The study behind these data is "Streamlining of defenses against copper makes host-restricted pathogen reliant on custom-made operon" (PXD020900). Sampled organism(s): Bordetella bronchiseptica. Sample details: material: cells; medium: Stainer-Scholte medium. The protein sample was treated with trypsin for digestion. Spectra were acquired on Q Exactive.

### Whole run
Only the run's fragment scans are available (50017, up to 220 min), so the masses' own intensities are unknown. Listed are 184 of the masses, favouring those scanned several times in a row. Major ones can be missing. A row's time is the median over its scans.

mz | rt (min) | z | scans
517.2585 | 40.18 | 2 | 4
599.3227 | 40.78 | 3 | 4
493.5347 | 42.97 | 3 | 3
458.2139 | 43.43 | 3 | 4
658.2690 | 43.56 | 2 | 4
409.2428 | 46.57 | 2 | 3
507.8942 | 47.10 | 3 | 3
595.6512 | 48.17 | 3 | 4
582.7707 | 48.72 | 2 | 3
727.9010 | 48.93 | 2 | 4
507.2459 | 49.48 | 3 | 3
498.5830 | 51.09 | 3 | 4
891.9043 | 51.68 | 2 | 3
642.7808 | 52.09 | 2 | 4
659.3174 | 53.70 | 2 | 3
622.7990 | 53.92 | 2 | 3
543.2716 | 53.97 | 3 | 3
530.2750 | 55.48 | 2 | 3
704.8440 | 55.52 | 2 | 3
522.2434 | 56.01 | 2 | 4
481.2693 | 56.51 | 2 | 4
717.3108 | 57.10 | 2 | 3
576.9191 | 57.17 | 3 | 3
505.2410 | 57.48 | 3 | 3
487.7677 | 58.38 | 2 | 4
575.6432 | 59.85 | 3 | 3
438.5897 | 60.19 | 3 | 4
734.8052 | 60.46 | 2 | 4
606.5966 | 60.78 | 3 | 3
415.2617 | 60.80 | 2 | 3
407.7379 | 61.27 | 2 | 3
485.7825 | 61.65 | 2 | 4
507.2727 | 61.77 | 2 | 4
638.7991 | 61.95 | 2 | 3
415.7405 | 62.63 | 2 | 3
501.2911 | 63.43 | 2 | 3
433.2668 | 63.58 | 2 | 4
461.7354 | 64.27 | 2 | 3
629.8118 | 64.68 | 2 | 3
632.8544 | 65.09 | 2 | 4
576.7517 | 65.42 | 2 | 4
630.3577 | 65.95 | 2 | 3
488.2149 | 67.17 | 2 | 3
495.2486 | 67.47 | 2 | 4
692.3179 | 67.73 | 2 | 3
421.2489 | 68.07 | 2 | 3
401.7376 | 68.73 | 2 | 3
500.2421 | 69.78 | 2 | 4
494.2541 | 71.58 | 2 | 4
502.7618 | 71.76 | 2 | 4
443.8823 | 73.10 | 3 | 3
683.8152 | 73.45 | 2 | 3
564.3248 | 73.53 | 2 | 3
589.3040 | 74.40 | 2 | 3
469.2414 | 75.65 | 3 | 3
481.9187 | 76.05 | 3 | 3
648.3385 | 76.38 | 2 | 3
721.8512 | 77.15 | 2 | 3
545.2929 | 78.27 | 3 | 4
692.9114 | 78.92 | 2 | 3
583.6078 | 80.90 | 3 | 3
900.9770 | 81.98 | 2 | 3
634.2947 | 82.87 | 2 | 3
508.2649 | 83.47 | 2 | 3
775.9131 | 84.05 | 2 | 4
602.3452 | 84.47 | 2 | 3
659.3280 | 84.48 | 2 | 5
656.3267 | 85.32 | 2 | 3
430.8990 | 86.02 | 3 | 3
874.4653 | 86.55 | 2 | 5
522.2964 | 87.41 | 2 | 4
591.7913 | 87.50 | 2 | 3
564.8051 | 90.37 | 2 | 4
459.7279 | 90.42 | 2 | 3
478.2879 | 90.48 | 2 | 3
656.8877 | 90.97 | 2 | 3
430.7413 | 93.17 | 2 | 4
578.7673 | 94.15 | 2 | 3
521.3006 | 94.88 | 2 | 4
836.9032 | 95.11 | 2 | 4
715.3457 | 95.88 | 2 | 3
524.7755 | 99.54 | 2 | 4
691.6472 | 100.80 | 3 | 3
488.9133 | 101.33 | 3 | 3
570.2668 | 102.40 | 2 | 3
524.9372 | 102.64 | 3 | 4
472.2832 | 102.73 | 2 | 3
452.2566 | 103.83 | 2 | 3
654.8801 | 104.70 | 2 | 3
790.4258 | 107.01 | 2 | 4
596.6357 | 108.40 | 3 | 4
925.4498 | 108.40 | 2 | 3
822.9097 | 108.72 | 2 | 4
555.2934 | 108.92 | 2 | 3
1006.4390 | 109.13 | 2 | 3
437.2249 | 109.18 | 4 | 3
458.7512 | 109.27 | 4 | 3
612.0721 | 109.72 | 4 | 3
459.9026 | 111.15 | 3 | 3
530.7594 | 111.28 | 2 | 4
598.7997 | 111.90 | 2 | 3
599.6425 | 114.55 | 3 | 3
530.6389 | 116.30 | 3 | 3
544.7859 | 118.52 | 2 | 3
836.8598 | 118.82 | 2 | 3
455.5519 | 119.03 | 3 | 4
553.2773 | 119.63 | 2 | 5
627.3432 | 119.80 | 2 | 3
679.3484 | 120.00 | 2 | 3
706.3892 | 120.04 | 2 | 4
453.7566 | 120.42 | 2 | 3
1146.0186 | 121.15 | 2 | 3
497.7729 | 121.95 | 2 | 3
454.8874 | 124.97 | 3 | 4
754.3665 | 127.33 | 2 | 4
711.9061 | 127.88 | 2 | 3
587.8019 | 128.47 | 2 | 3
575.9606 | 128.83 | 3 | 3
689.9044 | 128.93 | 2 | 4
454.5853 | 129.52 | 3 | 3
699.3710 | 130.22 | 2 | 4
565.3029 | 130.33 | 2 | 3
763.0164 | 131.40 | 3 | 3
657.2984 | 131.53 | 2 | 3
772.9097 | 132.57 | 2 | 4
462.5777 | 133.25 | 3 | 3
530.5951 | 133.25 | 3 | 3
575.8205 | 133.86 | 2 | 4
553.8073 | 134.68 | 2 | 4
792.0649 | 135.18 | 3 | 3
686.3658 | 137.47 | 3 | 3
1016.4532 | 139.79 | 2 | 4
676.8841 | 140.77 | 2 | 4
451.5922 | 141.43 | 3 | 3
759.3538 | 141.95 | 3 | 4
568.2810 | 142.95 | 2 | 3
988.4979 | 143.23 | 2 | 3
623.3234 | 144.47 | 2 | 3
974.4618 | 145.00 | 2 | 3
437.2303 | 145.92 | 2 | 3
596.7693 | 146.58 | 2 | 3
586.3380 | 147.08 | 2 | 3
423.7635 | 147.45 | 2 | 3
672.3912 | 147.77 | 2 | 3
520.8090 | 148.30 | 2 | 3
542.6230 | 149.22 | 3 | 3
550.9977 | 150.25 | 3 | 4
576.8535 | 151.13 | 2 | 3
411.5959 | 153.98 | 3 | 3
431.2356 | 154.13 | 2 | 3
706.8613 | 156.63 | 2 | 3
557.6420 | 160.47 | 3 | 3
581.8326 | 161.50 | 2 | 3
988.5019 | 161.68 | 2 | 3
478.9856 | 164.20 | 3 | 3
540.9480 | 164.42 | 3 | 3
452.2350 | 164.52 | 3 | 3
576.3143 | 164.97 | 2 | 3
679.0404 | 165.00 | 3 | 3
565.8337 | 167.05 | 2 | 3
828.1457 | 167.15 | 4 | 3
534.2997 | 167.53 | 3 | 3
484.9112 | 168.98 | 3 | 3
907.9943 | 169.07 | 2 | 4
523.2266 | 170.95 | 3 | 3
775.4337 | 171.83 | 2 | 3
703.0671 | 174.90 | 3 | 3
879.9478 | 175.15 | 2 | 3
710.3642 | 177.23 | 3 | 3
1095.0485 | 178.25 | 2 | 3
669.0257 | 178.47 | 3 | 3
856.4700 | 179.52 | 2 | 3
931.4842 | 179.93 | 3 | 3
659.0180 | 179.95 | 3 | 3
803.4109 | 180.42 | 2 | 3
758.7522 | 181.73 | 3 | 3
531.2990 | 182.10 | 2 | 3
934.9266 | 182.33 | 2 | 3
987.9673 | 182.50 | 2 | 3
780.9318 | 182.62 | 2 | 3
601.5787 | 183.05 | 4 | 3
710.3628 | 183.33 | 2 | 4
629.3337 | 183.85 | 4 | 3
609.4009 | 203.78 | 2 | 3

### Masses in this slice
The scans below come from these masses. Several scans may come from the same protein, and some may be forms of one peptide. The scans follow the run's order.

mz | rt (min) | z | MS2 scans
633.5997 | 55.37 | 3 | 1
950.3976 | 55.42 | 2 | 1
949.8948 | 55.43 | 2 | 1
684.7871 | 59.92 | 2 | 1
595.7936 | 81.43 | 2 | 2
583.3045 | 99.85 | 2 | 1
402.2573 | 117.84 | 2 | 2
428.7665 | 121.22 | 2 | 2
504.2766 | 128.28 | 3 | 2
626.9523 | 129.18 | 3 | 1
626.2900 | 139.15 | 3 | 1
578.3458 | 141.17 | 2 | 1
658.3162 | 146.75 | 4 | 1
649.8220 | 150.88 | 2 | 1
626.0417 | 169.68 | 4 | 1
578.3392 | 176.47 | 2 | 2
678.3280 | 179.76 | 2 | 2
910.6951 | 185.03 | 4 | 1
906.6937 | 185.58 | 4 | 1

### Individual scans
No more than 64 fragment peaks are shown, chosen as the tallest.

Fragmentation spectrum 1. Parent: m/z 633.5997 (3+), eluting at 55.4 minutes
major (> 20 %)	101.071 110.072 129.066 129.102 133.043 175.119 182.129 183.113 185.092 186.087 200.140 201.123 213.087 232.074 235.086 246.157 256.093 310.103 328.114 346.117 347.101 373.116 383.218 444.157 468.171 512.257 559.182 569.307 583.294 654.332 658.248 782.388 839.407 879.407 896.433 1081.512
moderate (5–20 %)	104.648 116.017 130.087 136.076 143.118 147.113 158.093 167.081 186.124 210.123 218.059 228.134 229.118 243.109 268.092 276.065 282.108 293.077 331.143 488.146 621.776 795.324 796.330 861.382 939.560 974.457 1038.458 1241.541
Explained peaks: 175.119 [y1 +R], 246.157 [y2 +A], 383.218 [y3 +H], 512.257 [y4 +E], 583.294 [y5 +A], 654.332 [y6 +A], 782.388 [y7 +Q], 839.407 [y8 +G], 896.433 [y9 +G], 1081.512 [y11 +GQ], 1241.541 [y12 +C(cam)], 213.087 [b2 +DP], 328.114 [b3 +D], 488.146 [b4 +C(cam)], 559.182 [b5 +A], 658.248 [b6 +V], 158.093 [y1-17], 879.407 [y9-17], 310.103 [b3-18], 185.092 [a2], 186.087 [int. GQ], 218.059 [int. C(cam)G], 232.074 [int. C(cam)A], 243.109 [int. GQG], 276.065 [int. DC(cam)], 331.143 [int. C(cam)AV], 346.117 [int. C(cam)GQ], 347.101 [int. DC(cam)A], 373.116 [int. PDC(cam)], 444.157 [int. PDC(cam)A], 101.071 [imm(Q)], 110.072 [imm(H)], 133.043 [imm(C(cam))]
Best candidate: DPDC(cam)AVC(cam)GQGGQAAEHAR (high, 98%)
Protein: ThiF family protein (L490_0032, A0ABR4R9R5)

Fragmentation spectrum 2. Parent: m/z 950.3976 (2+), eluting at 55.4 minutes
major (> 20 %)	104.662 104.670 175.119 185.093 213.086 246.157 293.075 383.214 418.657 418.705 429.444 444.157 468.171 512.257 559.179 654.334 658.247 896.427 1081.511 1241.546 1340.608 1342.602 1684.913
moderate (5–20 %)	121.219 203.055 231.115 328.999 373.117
Explained peaks: 175.119 [y1 +R], 246.157 [y2 +A], 383.214 [y3 +H], 512.257 [y4 +E], 654.334 [y6 +AA], 896.427 [y9 +GGQ], 1081.511 [y11 +GQ], 1241.546 [y12 +C(cam)], 1340.608 [y13 +V], 213.086 [b2 +DP], 559.179 [b5 +DC(cam)A], 658.247 [b6 +V], 185.093 [a2], 373.117 [int. PDC(cam)], 444.157 [int. PDC(cam)A]
Best candidate: DPDC(cam)AVC(cam)GQGGQAAEHAR as its M+1 isotope (high, 99%)
Protein: ThiF family protein (L490_0032, A0ABR4R9R5)

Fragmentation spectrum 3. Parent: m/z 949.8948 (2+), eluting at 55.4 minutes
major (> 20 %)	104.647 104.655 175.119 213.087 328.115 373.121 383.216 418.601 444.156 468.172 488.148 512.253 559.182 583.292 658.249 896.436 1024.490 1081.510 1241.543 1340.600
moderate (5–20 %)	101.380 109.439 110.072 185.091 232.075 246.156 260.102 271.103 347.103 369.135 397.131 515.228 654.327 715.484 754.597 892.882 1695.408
The same neutral mass as scan 1, in a different charge state and at about the same time. Recurring here: scan 1's y2, y3, y4, y5, y6, y9, y11 and y12.
Explained peaks: 175.119 [y1 +R], 246.156 [y2 +A], 383.216 [y3 +H], 512.253 [y4 +E], 583.292 [y5 +A], 654.327 [y6 +A], 896.436 [y9 +GGQ], 1024.490 [y10 +Q], 1081.510 [y11 +G], 1241.543 [y12 +C(cam)], 1340.600 [y13 +V], 213.087 [b2 +DP], 328.115 [b3 +D], 488.148 [b4 +C(cam)], 559.182 [b5 +A], 658.249 [b6 +V], 185.091 [a2], 232.075 [int. C(cam)A], 347.103 [int. DC(cam)A], 444.156 [int. PDC(cam)A], 110.072 [imm(H)]
Best candidate: DPDC(cam)AVC(cam)GQGGQAAEHAR (high, 99%)
Protein: ThiF family protein (L490_0032, A0ABR4R9R5)

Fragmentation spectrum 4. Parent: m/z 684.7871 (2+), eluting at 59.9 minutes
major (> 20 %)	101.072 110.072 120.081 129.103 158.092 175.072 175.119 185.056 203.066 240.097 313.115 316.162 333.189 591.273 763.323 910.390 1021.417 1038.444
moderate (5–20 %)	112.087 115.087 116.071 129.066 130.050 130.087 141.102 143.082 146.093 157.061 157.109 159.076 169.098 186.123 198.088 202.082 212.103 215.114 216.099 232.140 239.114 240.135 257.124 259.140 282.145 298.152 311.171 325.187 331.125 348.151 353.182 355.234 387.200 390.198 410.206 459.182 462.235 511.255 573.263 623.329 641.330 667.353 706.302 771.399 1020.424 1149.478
Explained peaks: 175.119 [y1 +R], 232.140 [y2 +G], 333.189 [y3 +T], 462.235 [y4 +E], 591.273 [y5 +E], 706.302 [y6 +D], 763.323 [y7 +G], 910.390 [y8 +F], 1038.444 [y9 +Q], 203.066 [b2 +DS], 331.125 [b3 +Q], 459.182 [b4 +Q], 157.109 [y1-18], 158.092 [y1-17], 215.114 [y2-17], 316.162 [y3-17], 573.263 [y5-18], 1021.417 [y9-17], 1149.478 [y10-17], 185.056 [b2-18], 313.115 [b3-18], 175.072 [a2], 159.076 [int. TG], 198.088 [int. SQ-18], 216.099 [int. SQ], 257.124 [int. QQ], 101.072 [imm(Q)], 112.087 [imm(R-17)], 120.081 [imm(F)]
Best candidate: DSQQFGDEETGR (high, 99%)
Protein: Formyltetrahydrofolate deformylase (purU_2, A0ABR4RAR7)

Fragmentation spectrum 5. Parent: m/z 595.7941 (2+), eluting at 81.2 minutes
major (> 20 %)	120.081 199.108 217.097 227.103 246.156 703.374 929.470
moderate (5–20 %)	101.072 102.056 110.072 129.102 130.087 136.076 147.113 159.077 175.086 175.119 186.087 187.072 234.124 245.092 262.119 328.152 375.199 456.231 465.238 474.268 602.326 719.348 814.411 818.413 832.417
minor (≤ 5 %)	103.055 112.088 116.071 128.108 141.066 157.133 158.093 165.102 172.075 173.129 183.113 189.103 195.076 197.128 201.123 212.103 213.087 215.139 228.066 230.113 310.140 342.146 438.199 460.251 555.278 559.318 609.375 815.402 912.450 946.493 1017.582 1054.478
Explained peaks: 175.119 [y1 +R], 246.156 [y2 +A], 375.199 [y3 +E], 474.268 [y4 +V], 602.326 [y5 +Q], 703.374 [y6 +T], 832.417 [y7 +E], 929.470 [y8 +P], 465.238 [y8^2+], 262.119 [b2 +FN], 158.093 [y1-17], 814.411 [y7-18], 912.450 [y8-17], 456.231 [y8-18^2+], 245.092 [b2-17], 342.146 [b3-17], 234.124 [a2], 199.108 [int. PE-28], 212.103 [int. NP], 227.103 [int. PE], 230.113 [int. TQ], 310.140 [int. PET-18], 328.152 [int. PET], 555.278 [int. PETQV], 101.072 [imm(Q)], 102.056 [imm(E)], 112.088 [imm(R-17)], 120.081 [imm(F)]
Best candidate: FNPETQVEAR (high, 99%)
Protein: ThiF family protein (L490_0032, A0ABR4R9R5)

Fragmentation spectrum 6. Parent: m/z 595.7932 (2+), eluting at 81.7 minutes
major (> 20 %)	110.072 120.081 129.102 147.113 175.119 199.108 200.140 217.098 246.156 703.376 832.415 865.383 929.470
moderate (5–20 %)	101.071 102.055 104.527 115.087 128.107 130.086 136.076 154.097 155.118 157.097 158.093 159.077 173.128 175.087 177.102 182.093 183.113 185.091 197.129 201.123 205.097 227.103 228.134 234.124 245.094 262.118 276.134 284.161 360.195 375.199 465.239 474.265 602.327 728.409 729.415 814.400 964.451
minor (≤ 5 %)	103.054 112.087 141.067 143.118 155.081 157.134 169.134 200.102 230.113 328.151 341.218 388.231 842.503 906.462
Same precursor as scan 5. Recurring here: scan 5's y2, y3, y4, y5, y6, y7, y8 and y8^2+.
Explained peaks: 175.119 [y1 +R], 246.156 [y2 +A], 375.199 [y3 +E], 474.265 [y4 +V], 602.327 [y5 +Q], 703.376 [y6 +T], 832.415 [y7 +E], 929.470 [y8 +P], 465.239 [y8^2+], 262.118 [b2 +FN], 158.093 [y1-17], 814.400 [y7-18], 245.094 [b2-17], 234.124 [a2], 199.108 [int. PE-28], 200.140 [int. QV-28], 227.103 [int. PE], 228.134 [int. QV], 230.113 [int. TQ], 328.151 [int. PET], 101.071 [imm(Q)], 102.055 [imm(E)], 112.087 [imm(R-17)], 120.081 [imm(F)]
Best candidate: FNPETQVEAR (high, 99%)
Protein: ThiF family protein (L490_0032, A0ABR4R9R5)

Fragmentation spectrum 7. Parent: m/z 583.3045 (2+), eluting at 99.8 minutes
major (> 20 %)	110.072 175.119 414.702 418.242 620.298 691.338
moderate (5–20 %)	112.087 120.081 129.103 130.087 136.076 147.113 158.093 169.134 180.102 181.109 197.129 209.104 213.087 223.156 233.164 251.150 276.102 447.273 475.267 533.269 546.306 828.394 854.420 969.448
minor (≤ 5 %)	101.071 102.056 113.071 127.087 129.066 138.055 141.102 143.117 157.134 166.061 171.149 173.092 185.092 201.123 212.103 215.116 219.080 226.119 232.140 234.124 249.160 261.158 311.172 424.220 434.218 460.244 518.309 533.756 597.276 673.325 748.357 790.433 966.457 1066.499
Explained peaks: 175.119 [y1 +R], 232.140 [y2 +G], 418.242 [y4 +SV], 533.269 [y5 +D], 620.298 [y6 +S], 691.338 [y7 +A], 828.394 [y8 +H], 414.702 [y8^2+], 475.267 [b4], 546.306 [b5 +A], 748.357 [b7 +SD], 158.093 [y1-17], 215.116 [y2-17], 673.325 [y7-18], 197.129 [a2], 447.273 [a4], 518.309 [a5], 181.109 [int. HA-28], 209.104 [int. HA], 223.156 [int. LH-28], 251.150 [int. LH], 101.071 [imm(Q)], 110.072 [imm(H)], 112.087 [imm(R-17)]
Best candidate: (pyro)-QILHASDSVGR (high, 99%)
Protein: ThiF family protein (L490_0032, A0ABR4R9R5)

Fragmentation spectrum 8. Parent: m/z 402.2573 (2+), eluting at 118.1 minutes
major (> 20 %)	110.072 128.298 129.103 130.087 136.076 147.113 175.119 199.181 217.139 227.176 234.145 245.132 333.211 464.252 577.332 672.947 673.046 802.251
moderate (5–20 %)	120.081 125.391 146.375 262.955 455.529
Explained peaks: 147.113 [y1 +K], 234.145 [y2 +S], 333.211 [y3 +V], 464.252 [y4 +M], 577.332 [y5 +I], 227.176 [b2 +LL], 129.103 [y1-18], 130.087 [y1-17], 199.181 [a2], 245.132 [int. IM]
Best candidate: LLIMVSK (high, 99%)
Protein: Formyltetrahydrofolate deformylase (purU_2, A0ABR4RAR7)

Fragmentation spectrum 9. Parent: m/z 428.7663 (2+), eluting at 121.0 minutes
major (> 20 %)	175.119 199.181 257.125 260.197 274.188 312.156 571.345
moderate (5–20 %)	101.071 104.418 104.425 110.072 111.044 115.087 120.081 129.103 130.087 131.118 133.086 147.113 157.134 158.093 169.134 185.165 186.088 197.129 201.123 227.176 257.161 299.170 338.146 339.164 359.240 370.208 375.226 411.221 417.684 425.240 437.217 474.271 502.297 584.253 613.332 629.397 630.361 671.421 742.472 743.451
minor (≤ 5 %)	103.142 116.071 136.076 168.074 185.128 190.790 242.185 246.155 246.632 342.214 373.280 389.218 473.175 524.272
Explained peaks: 175.119 [y1 +R], 274.188 [y2 +V], 389.218 [y3 +D], 502.297 [y4 +L], 630.361 [y5 +Q], 743.451 [y6 +L], 227.176 [b2 +LL], 158.093 [y1-17], 257.161 [y2-17], 613.332 [y5-17], 199.181 [a2], 101.071 [imm(Q)]
Best candidate: LLQLDVR (high, 99%)
Protein: ThiF family protein (L490_0032, A0ABR4R9R5)
Probably mixed in: AEHVM(ox)LIDLAR [z=3] - 246.155 [y2], 338.146 [b3], 359.240 [y3], 437.217 [b4], 474.271 [y4], 584.253 [b5]

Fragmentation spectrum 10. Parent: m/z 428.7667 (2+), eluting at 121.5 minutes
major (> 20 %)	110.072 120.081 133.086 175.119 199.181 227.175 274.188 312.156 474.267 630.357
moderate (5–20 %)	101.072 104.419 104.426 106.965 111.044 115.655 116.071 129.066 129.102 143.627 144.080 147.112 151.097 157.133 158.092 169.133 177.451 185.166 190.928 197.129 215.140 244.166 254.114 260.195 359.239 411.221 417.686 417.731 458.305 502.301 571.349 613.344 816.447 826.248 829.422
Same precursor as scan 9. Recurring here: scan 9's b2, y1, y2, y4 and y5.
Explained peaks: 175.119 [y1 +R], 274.188 [y2 +V], 502.301 [y4 +LD], 630.357 [y5 +Q], 227.175 [b2 +LL], 158.092 [y1-17], 199.181 [a2], 101.072 [imm(Q)]
Best candidate: LLQLDVR (fairly high, 90%)
Protein: ThiF family protein (L490_0032, A0ABR4R9R5)

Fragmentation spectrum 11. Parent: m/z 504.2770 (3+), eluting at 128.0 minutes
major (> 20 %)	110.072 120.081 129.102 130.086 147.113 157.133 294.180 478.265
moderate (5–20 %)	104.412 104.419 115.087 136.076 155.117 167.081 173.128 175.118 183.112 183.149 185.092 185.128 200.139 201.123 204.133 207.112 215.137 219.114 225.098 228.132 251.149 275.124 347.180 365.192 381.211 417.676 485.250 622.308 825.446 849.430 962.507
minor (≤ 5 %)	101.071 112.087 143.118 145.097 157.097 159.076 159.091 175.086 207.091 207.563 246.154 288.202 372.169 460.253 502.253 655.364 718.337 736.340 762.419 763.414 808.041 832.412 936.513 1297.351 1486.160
Explained peaks: 147.113 [y1 +K], 294.180 [y2 +F], 381.211 [y3 +S], 478.265 [y4 +P], 825.446 [y7 +SFL], 962.507 [y8 +H], 185.128 [b2 +AI], 129.102 [y1-18], 130.086 [y1-17], 460.253 [y4-18], 157.133 [a2], 157.097 [int. PS-28], 167.081 [int. PS-18], 185.092 [int. PS], 200.139 [int. IN-28], 225.098 [int. HS], 228.132 [int. IN], 251.149 [int. IH], 275.124 [int. HH], 365.192 [int. NIH], 485.250 [int. HSFL], 502.253 [int. NIHH], 110.072 [imm(H)], 120.081 [imm(F)]
Best candidate: AINIHHSFLPSFK (high, 99%)
Protein: Formyltetrahydrofolate deformylase (purU_2, A0ABR4RAR7)

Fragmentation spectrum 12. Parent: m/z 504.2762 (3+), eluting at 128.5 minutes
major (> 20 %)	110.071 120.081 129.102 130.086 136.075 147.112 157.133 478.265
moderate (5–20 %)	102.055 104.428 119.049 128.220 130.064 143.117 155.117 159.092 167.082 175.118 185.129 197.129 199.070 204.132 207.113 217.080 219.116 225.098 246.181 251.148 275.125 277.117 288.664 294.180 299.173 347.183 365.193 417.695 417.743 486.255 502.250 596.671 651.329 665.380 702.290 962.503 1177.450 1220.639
Same precursor as scan 11. The peaks in common include that scan's b2, y1, y2, y4 and y8.
Explained peaks: 147.112 [y1 +K], 294.180 [y2 +F], 478.265 [y4 +PS], 962.503 [y8], 185.129 [b2 +AI], 299.173 [b3 +N], 129.102 [y1-18], 130.086 [y1-17], 157.133 [a2], 225.098 [int. HS], 251.148 [int. IH], 275.125 [int. HH], 365.193 [int. NIH], 502.250 [int. NIHH], 110.071 [imm(H)], 120.081 [imm(F)]
Best candidate: AINIHHSFLPSFK (high, 99%)
Protein: Formyltetrahydrofolate deformylase (purU_2, A0ABR4RAR7)

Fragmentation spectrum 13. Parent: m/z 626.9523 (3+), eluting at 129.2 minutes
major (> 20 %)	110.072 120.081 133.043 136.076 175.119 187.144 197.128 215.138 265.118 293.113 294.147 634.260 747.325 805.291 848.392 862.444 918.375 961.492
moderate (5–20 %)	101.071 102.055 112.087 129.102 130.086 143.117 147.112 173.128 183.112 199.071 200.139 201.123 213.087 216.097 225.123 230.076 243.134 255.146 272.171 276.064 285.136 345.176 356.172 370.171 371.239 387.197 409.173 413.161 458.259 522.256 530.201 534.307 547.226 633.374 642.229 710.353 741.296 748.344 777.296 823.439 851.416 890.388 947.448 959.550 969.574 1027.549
Explained peaks: 175.119 [y1 +R], 387.197 [y3 +PD], 547.226 [y4 +C(cam)], 634.260 [y5 +S], 848.392 [y7 +TL], 413.161 [b3 +M(ox)QH], 642.229 [b5 +ND], 805.291 [b6 +Y], 918.375 [b7 +I], 370.171 [y3-17], 530.201 [y4-17], 741.296 [b6-64], 777.296 [a6], 173.128 [int. LS-28], 183.112 [int. LS-18], 187.144 [int. LT-28], 197.128 [int. LT-18], 201.123 [int. LS], 213.087 [int. PD], 215.138 [int. LT], 230.076 [int. ND], 101.071 [imm(Q)], 110.072 [imm(H)], 112.087 [imm(R-17)], 133.043 [imm(C(cam))], 136.076 [imm(Y)]
Best candidate: M(ox)QHNDYILTLSC(cam)PDR (high, 99%)
Protein: Formyltetrahydrofolate deformylase (purU_2, A0ABR4RAR7)

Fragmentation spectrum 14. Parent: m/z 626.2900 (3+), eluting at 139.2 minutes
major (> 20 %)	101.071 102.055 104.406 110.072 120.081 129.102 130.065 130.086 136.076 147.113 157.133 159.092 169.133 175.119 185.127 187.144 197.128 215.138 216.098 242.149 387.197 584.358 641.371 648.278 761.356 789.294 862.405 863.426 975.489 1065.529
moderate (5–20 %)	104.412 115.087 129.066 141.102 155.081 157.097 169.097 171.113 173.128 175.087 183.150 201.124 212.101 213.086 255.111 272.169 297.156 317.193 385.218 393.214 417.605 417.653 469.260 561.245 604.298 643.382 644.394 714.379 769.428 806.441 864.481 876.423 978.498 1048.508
Explained peaks: 175.119 [y1 +R], 387.197 [y3 +PD], 561.245 [y4 +C(pam)], 648.278 [y5 +S], 761.356 [y6 +L], 862.405 [y7 +T], 975.489 [y8 +L], 789.294 [b6], 101.071 [imm(Q)], 110.072 [imm(H)], 136.076 [imm(Y)]
Best candidate: MQHNDYILTLSC(pam)PDR (fairly high, 90%)
Protein: Formyltetrahydrofolate deformylase (purU_2, A0ABR4RAR7)

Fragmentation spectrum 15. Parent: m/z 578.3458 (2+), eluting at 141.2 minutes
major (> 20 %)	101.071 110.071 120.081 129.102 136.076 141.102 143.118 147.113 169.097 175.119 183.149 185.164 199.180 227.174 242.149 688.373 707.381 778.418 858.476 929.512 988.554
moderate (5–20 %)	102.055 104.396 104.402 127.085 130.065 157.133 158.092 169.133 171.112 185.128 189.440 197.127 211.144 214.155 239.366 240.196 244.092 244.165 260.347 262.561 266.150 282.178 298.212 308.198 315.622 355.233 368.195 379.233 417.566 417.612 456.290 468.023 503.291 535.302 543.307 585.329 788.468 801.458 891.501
Explained peaks: 175.119 [y1 +R], 503.291 [y5], 688.373 [y7 +GQ], 801.458 [y8 +I], 858.476 [y9 +G], 929.512 [y10 +A], 227.174 [b2 +LL], 298.212 [b3 +A], 355.233 [b4 +G], 158.092 [y1-17], 199.180 [a2], 242.149 [int. LAG], 101.071 [imm(Q)]
Best candidate: LLAGIGQSLAGR (high, 99%)
Protein: ThiF family protein (L490_0032, A0ABR4R9R5)
Probably mixed in: APPLAGFSAAVR [z=2] - 169.097 [b2], 266.150 [b3], 379.233 [b4], 707.381 [y7], 778.418 [y8], 891.501 [y9], 988.554 [y10]

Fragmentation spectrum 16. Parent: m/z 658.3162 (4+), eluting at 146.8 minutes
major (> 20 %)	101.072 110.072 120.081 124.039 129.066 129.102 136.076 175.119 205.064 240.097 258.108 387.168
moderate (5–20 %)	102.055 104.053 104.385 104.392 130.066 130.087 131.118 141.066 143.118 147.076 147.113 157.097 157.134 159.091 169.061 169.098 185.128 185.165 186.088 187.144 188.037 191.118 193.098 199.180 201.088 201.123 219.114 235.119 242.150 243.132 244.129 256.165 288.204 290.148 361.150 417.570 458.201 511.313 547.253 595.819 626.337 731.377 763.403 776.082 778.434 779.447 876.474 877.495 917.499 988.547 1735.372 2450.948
Explained peaks: 147.113 [y1 +K], 511.313 [y4 +AHR], 626.337 [y5 +D], 763.403 [y6 +H], 876.474 [y7 +I], 595.819 [y9^2+ +WQ], 258.108 [b2 +EQ], 547.253 [b5 +FAA], 731.377 [b7 +LA], 129.102 [y1-18], 130.087 [y1-17], 240.097 [b2-18], 387.168 [b3-18], 458.201 [b4-18], 102.055 [a1], 157.134 [int. AL-28], 185.128 [int. AL], 186.088 [int. AN], 191.118 [int. FA-28], 219.114 [int. FA], 242.150 [int. QI], 256.165 [int. AAL], 290.148 [int. FAA], 101.072 [imm(Q)], 104.053 [imm(M)], 110.072 [imm(H)], 120.081 [imm(F)], 136.076 [imm(Y)], 159.091 [imm(W)]
Best candidate: EQFAALANGYDMQWQIHDAHRK as its M+1 isotope (fairly high, 85%); or EQFAALAN(deam)GYDMQWQIHDAHRK (very low, 5%)
Protein: Formyltetrahydrofolate deformylase (purU_2, A0ABR4RAR7)

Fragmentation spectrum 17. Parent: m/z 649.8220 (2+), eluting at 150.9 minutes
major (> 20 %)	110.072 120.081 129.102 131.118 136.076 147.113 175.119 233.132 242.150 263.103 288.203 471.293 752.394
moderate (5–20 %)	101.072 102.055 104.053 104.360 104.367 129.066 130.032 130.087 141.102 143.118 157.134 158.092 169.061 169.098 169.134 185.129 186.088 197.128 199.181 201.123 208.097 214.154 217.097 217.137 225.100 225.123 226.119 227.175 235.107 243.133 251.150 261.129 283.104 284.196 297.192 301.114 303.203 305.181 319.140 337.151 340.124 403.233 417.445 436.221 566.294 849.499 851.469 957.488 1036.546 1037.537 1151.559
Explained peaks: 175.119 [y1 +R], 288.203 [y2 +L], 403.233 [y3 +D], 566.294 [y4 +Y], 752.394 [y6 +SV], 851.469 [y7 +V], 1036.546 [y9 +GQ], 1151.559 [y10 +D], 263.103 [b2 +FD], 158.092 [y1-17], 235.107 [a2], 301.114 [int. DGQ], 101.072 [imm(Q)], 120.081 [imm(F)], 136.076 [imm(Y)]
Best candidate: FDGQVSVYDLR (high, 99%)
Protein: ThiF family protein (L490_0032, A0ABR4R9R5)

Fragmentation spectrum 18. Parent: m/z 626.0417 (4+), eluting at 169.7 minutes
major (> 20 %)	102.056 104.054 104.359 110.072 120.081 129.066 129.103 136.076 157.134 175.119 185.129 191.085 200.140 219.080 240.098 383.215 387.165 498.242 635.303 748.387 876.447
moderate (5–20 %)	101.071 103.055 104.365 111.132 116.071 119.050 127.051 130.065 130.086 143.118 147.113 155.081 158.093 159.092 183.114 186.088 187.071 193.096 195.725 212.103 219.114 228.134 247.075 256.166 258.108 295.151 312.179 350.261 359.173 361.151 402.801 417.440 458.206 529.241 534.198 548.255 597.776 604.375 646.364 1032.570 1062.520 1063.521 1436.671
Explained peaks: 175.119 [y1 +R], 312.179 [y2 +H], 383.215 [y3 +A], 498.242 [y4 +D], 635.303 [y5 +H], 748.387 [y6 +I], 876.447 [y7 +Q], 1062.520 [y8 +W], 1436.671 [y11 +DMQ], 258.108 [b2 +EQ], 158.093 [y1-17], 295.151 [y2-17], 240.098 [b2-18], 387.165 [b3-18], 458.206 [b4-18], 529.241 [b5-18], 102.056 [a1], 157.134 [int. AL-28], 185.129 [int. AL], 186.088 [int. AN], 187.071 [int. DA], 219.080 [int. DM-28], 219.114 [int. FA], 247.075 [int. DM], 256.166 [int. AAL], 101.071 [imm(Q)], 104.054 [imm(M)], 110.072 [imm(H)], 120.081 [imm(F)], 136.076 [imm(Y)], 159.092 [imm(W)], 1063.521 [y8 isotope]
Best candidate: EQFAALANGYDMQWQIHDAHR (high, 99%)
Protein: Formyltetrahydrofolate deformylase (purU_2, A0ABR4RAR7)

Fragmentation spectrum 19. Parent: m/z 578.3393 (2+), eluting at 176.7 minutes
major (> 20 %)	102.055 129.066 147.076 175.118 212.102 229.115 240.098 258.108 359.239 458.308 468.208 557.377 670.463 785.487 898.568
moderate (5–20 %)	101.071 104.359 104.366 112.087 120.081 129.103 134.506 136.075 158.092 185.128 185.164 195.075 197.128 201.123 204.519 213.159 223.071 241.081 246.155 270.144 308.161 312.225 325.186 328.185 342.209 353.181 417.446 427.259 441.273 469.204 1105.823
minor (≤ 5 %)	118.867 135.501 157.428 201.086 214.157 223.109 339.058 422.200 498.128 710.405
Explained peaks: 175.118 [y1 +R], 246.155 [y2 +A], 359.239 [y3 +L], 458.308 [y4 +V], 557.377 [y5 +V], 670.463 [y6 +L], 785.487 [y7 +D], 898.568 [y8 +I], 258.108 [b2 +EQ], 158.092 [y1-17], 342.209 [y3-17], 441.273 [y8-17^2+], 240.098 [b2-18], 241.081 [b2-17], 353.181 [b3-18], 468.208 [b4-18], 102.055 [a1], 185.128 [int. LA], 185.164 [int. LV-28], 213.159 [int. LV], 312.225 [int. LVV], 328.185 [int. DLV], 101.071 [imm(Q)], 112.087 [imm(R-17)]
Best candidate: EQIDLVVLAR (high, 99%)
Protein: Formyltetrahydrofolate deformylase (purU_2, A0ABR4RAR7)

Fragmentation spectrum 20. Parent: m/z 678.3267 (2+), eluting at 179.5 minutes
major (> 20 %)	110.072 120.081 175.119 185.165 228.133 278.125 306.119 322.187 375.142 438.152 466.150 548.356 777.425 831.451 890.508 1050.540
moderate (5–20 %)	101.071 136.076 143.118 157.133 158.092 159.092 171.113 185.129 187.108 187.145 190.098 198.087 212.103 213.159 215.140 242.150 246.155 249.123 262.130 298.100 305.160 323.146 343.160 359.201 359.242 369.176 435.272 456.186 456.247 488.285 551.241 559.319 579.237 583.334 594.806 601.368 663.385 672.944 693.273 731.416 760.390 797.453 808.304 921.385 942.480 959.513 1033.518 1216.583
Explained peaks: 175.119 [y1 +R], 322.187 [y2 +F], 435.272 [y3 +L], 548.356 [y4 +L], 663.385 [y5 +D], 777.425 [y6 +N], 890.508 [y7 +L], 1050.540 [y8 +C(cam)], 306.119 [b3 +(pyro)-QGH], 466.150 [b4 +C(cam)], 579.237 [b5 +L], 693.273 [b6 +N], 808.304 [b7 +D], 921.385 [b8 +L], 158.092 [y1-17], 305.160 [y2-17], 1033.518 [y8-17], 278.125 [a3], 438.152 [a4], 551.241 [a5], 228.133 [int. LN], 343.160 [int. LND], 456.247 [int. LNDL], 101.071 [imm(Q)], 110.072 [imm(H)], 120.081 [imm(F)]
Best candidate: (pyro)-QGHC(cam)LNDLLFR (high, 99%)
Protein: Formyltetrahydrofolate deformylase (purU_2, A0ABR4RAR7)

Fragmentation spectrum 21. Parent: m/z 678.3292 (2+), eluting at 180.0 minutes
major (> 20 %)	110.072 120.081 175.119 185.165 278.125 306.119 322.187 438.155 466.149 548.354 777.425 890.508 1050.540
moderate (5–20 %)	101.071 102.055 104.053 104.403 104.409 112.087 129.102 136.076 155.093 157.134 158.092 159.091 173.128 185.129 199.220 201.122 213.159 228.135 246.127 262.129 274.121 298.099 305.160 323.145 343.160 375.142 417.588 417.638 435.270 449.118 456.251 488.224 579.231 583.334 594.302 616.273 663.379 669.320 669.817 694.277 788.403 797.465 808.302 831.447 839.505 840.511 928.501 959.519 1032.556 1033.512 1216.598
The same precursor as scan 20. The peaks in common include that scan's y1, y2, y3, y4, y5, y6, y7 and y8.
Explained peaks: 175.119 [y1 +R], 322.187 [y2 +F], 435.270 [y3 +L], 548.354 [y4 +L], 663.379 [y5 +D], 777.425 [y6 +N], 890.508 [y7 +L], 1050.540 [y8 +C(cam)], 594.302 [y9^2+ +H], 306.119 [b3 +(pyro)-QGH], 466.149 [b4 +C(cam)], 579.231 [b5 +L], 808.302 [b7 +ND], 158.092 [y1-17], 305.160 [y2-17], 1033.512 [y8-17], 449.118 [b4-17], 278.125 [a3], 438.155 [a4], 669.320 [parent-18^2+], 669.817 [parent-17^2+], 228.135 [int. LN], 246.127 [int. C(cam)L-28], 274.121 [int. C(cam)L], 343.160 [int. LND], 101.071 [imm(Q)], 110.072 [imm(H)], 112.087 [imm(R-17)], 120.081 [imm(F)]
Best candidate: (pyro)-QGHC(cam)LNDLLFR (high, 99%)
Protein: Formyltetrahydrofolate deformylase (purU_2, A0ABR4RAR7)

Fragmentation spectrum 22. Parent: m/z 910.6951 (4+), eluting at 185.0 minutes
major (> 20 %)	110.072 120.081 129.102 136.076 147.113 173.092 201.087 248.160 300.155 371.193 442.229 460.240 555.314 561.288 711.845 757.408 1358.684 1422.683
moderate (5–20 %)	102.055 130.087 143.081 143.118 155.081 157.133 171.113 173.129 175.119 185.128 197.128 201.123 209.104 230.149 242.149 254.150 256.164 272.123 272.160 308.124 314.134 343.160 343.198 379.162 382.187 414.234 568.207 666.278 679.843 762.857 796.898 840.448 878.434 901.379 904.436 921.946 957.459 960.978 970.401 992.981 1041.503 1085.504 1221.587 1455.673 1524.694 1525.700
Explained peaks: 147.113 [y1 +K], 248.160 [y2 +T], 460.240 [y4 +PD], 561.288 [y5 +T], 757.408 [y7 +PV], 904.436 [y8 +M(ox)], 1041.503 [y9 +H], 1422.683 [y12 +PFH], 711.845 [y12^2+], 796.898 [y14^2+ +GI], 878.434 [y15^2+ +Y], 921.946 [y16^2+ +S], 957.459 [y17^2+ +A], 992.981 [y18^2+ +A], 201.087 [b2 +AE], 300.155 [b3 +V], 371.193 [b4 +A], 442.229 [b5 +A], 555.314 [b6 +I], 1221.587 [b12], 1455.673 [b14 +YA], 129.102 [y1-18], 130.087 [y1-17], 230.149 [y2-18], 840.448 [y8-64], 1358.684 [y12-64], 679.843 [y12-64^2+], 960.978 [y18-64^2+], 1524.694 [b15-18], 1525.700 [b15-17], 762.857 [b15-18^2+], 173.092 [a2], 272.160 [a3], 343.198 [a4], 414.234 [a5], 143.081 [int. AA], 143.118 [int. VA-28], 157.133 [int. AI-28], 171.113 [int. VA], 173.129 [int. SL-28], 185.128 [int. AI], 197.128 [int. PV], 201.123 [int. SL], 242.149 [int. VAA], 256.164 [int. AAI], 308.124 [int. SYG], 314.134 [int. TPD], 379.162 [int. ASYG], 382.187 [int. PFH], 666.278 [int. PFHHM(ox)], 102.055 [imm(E)], 110.072 [imm(H)], 120.081 [imm(F)], 136.076 [imm(Y)]
Best candidate: AEVAAIVSNHNDYASLAASYGIPFHHM(ox)PVTPDTK (high, 99%)
Protein: Formyltetrahydrofolate deformylase (purU_2, A0ABR4RAR7)

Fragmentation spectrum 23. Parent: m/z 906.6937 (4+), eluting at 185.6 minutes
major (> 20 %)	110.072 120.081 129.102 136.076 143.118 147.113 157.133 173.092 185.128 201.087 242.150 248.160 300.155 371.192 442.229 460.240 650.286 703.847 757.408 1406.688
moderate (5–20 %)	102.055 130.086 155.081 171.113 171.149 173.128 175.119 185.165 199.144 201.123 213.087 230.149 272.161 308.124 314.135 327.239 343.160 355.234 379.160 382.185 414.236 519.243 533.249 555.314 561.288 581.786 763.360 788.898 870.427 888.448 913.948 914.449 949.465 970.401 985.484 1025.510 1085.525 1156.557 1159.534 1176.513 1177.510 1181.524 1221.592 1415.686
Against scan 22, the neutral mass is about 16.01 Da lighter. Recurring here: that scan's b5, b6, b12, y1, y2, y4, y5 and y7. Moved by the same mass, divided by the ion's charge: scan 22's y8 to 888.448, y9 to 1025.510, y12 to 1406.688, y12^2+ to 703.847, y14^2+ to 788.898.
Explained peaks: 147.113 [y1 +K], 248.160 [y2 +T], 460.240 [y4 +PD], 561.288 [y5 +T], 757.408 [y7 +PV], 888.448 [y8 +M], 1025.510 [y9 +H], 581.786 [y10^2+ +H], 1406.688 [y12 +PF], 703.847 [y12^2+], 788.898 [y14^2+ +GI], 870.427 [y15^2+ +Y], 913.948 [y16^2+ +S], 949.465 [y17^2+ +A], 201.087 [b2 +AE], 300.155 [b3 +V], 371.192 [b4 +A], 442.229 [b5 +A], 555.314 [b6 +I], 1221.592 [b12], 129.102 [y1-18], 130.086 [y1-17], 230.149 [y2-18], 173.092 [a2], 272.161 [a3], 414.236 [a5], 143.118 [int. VA-28], 157.133 [int. AI-28], 171.113 [int. VA], 173.128 [int. SL-28], 185.128 [int. AI], 201.123 [int. SL], 213.087 [int. PD], 242.150 [int. VAA], 308.124 [int. SYG], 314.135 [int. TPD], 355.234 [int. VAAI], 379.160 [int. ASYG], 382.185 [int. PFH], 519.243 [int. PFHH], 650.286 [int. PFHHM], 102.055 [imm(E)], 110.072 [imm(H)], 120.081 [imm(F)], 136.076 [imm(Y)], 914.449 [y16^2+ isotope]
Best candidate: AEVAAIVSNHNDYASLAASYGIPFHHMPVTPDTK (high, 99%)
Protein: Formyltetrahydrofolate deformylase (purU_2, A0ABR4RAR7)

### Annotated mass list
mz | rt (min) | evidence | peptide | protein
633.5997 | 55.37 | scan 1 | DPDC(cam)AVC(cam)GQGGQAAEHAR | ThiF family protein (A0ABR4R9R5)
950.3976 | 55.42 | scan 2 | DPDC(cam)AVC(cam)GQGGQAAEHAR as its M+1 isotope | ThiF family protein (A0ABR4R9R5)
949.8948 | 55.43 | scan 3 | DPDC(cam)AVC(cam)GQGGQAAEHAR | ThiF family protein (A0ABR4R9R5)
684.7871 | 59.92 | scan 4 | DSQQFGDEETGR | Formyltetrahydrofolate deformylase (A0ABR4RAR7)
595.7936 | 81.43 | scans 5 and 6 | FNPETQVEAR | ThiF family protein (A0ABR4R9R5)
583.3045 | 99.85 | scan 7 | (pyro)-QILHASDSVGR | ThiF family protein (A0ABR4R9R5)
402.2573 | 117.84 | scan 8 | LLIMVSK | Formyltetrahydrofolate deformylase (A0ABR4RAR7)
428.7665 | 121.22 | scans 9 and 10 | LLQLDVR | ThiF family protein (A0ABR4R9R5)
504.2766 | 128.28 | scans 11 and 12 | AINIHHSFLPSFK | Formyltetrahydrofolate deformylase (A0ABR4RAR7)
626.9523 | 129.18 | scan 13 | M(ox)QHNDYILTLSC(cam)PDR | Formyltetrahydrofolate deformylase (A0ABR4RAR7)
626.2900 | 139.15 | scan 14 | MQHNDYILTLSC(pam)PDR | Formyltetrahydrofolate deformylase (A0ABR4RAR7)
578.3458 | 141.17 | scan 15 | LLAGIGQSLAGR | ThiF family protein (A0ABR4R9R5)
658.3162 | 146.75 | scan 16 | EQFAALANGYDMQWQIHDAHRK as its M+1 isotope | Formyltetrahydrofolate deformylase (A0ABR4RAR7)
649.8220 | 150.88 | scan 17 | FDGQVSVYDLR | ThiF family protein (A0ABR4R9R5)
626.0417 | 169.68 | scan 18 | EQFAALANGYDMQWQIHDAHR | Formyltetrahydrofolate deformylase (A0ABR4RAR7)
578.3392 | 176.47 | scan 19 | EQIDLVVLAR | Formyltetrahydrofolate deformylase (A0ABR4RAR7)
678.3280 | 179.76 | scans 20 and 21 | (pyro)-QGHC(cam)LNDLLFR | Formyltetrahydrofolate deformylase (A0ABR4RAR7)
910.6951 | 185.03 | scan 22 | AEVAAIVSNHNDYASLAASYGIPFHHM(ox)PVTPDTK | Formyltetrahydrofolate deformylase (A0ABR4RAR7)
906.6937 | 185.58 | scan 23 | AEVAAIVSNHNDYASLAASYGIPFHHMPVTPDTK | Formyltetrahydrofolate deformylase (A0ABR4RAR7)

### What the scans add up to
- Scans 1, 2, 3, 5, 6, 7, 9, 10, 15 and 17: 6 peptides of ThiF family protein (L490_0032, A0ABR4R9R5). These scans cover residues 71-81, 94-103, 154-164, 210-228 and 240-257 of its 264 residues.
- Scans 4, 8, 11, 12, 13, 14, 16, 18, 19, 20, 21, 22 and 23: 9 peptides of Formyltetrahydrofolate deformylase (purU_2, A0ABR4RAR7). These scans cover residues 1-15, 35-46, 66-87, 90-107, 115-148, 162-171 and 188-200 of its 284 residues.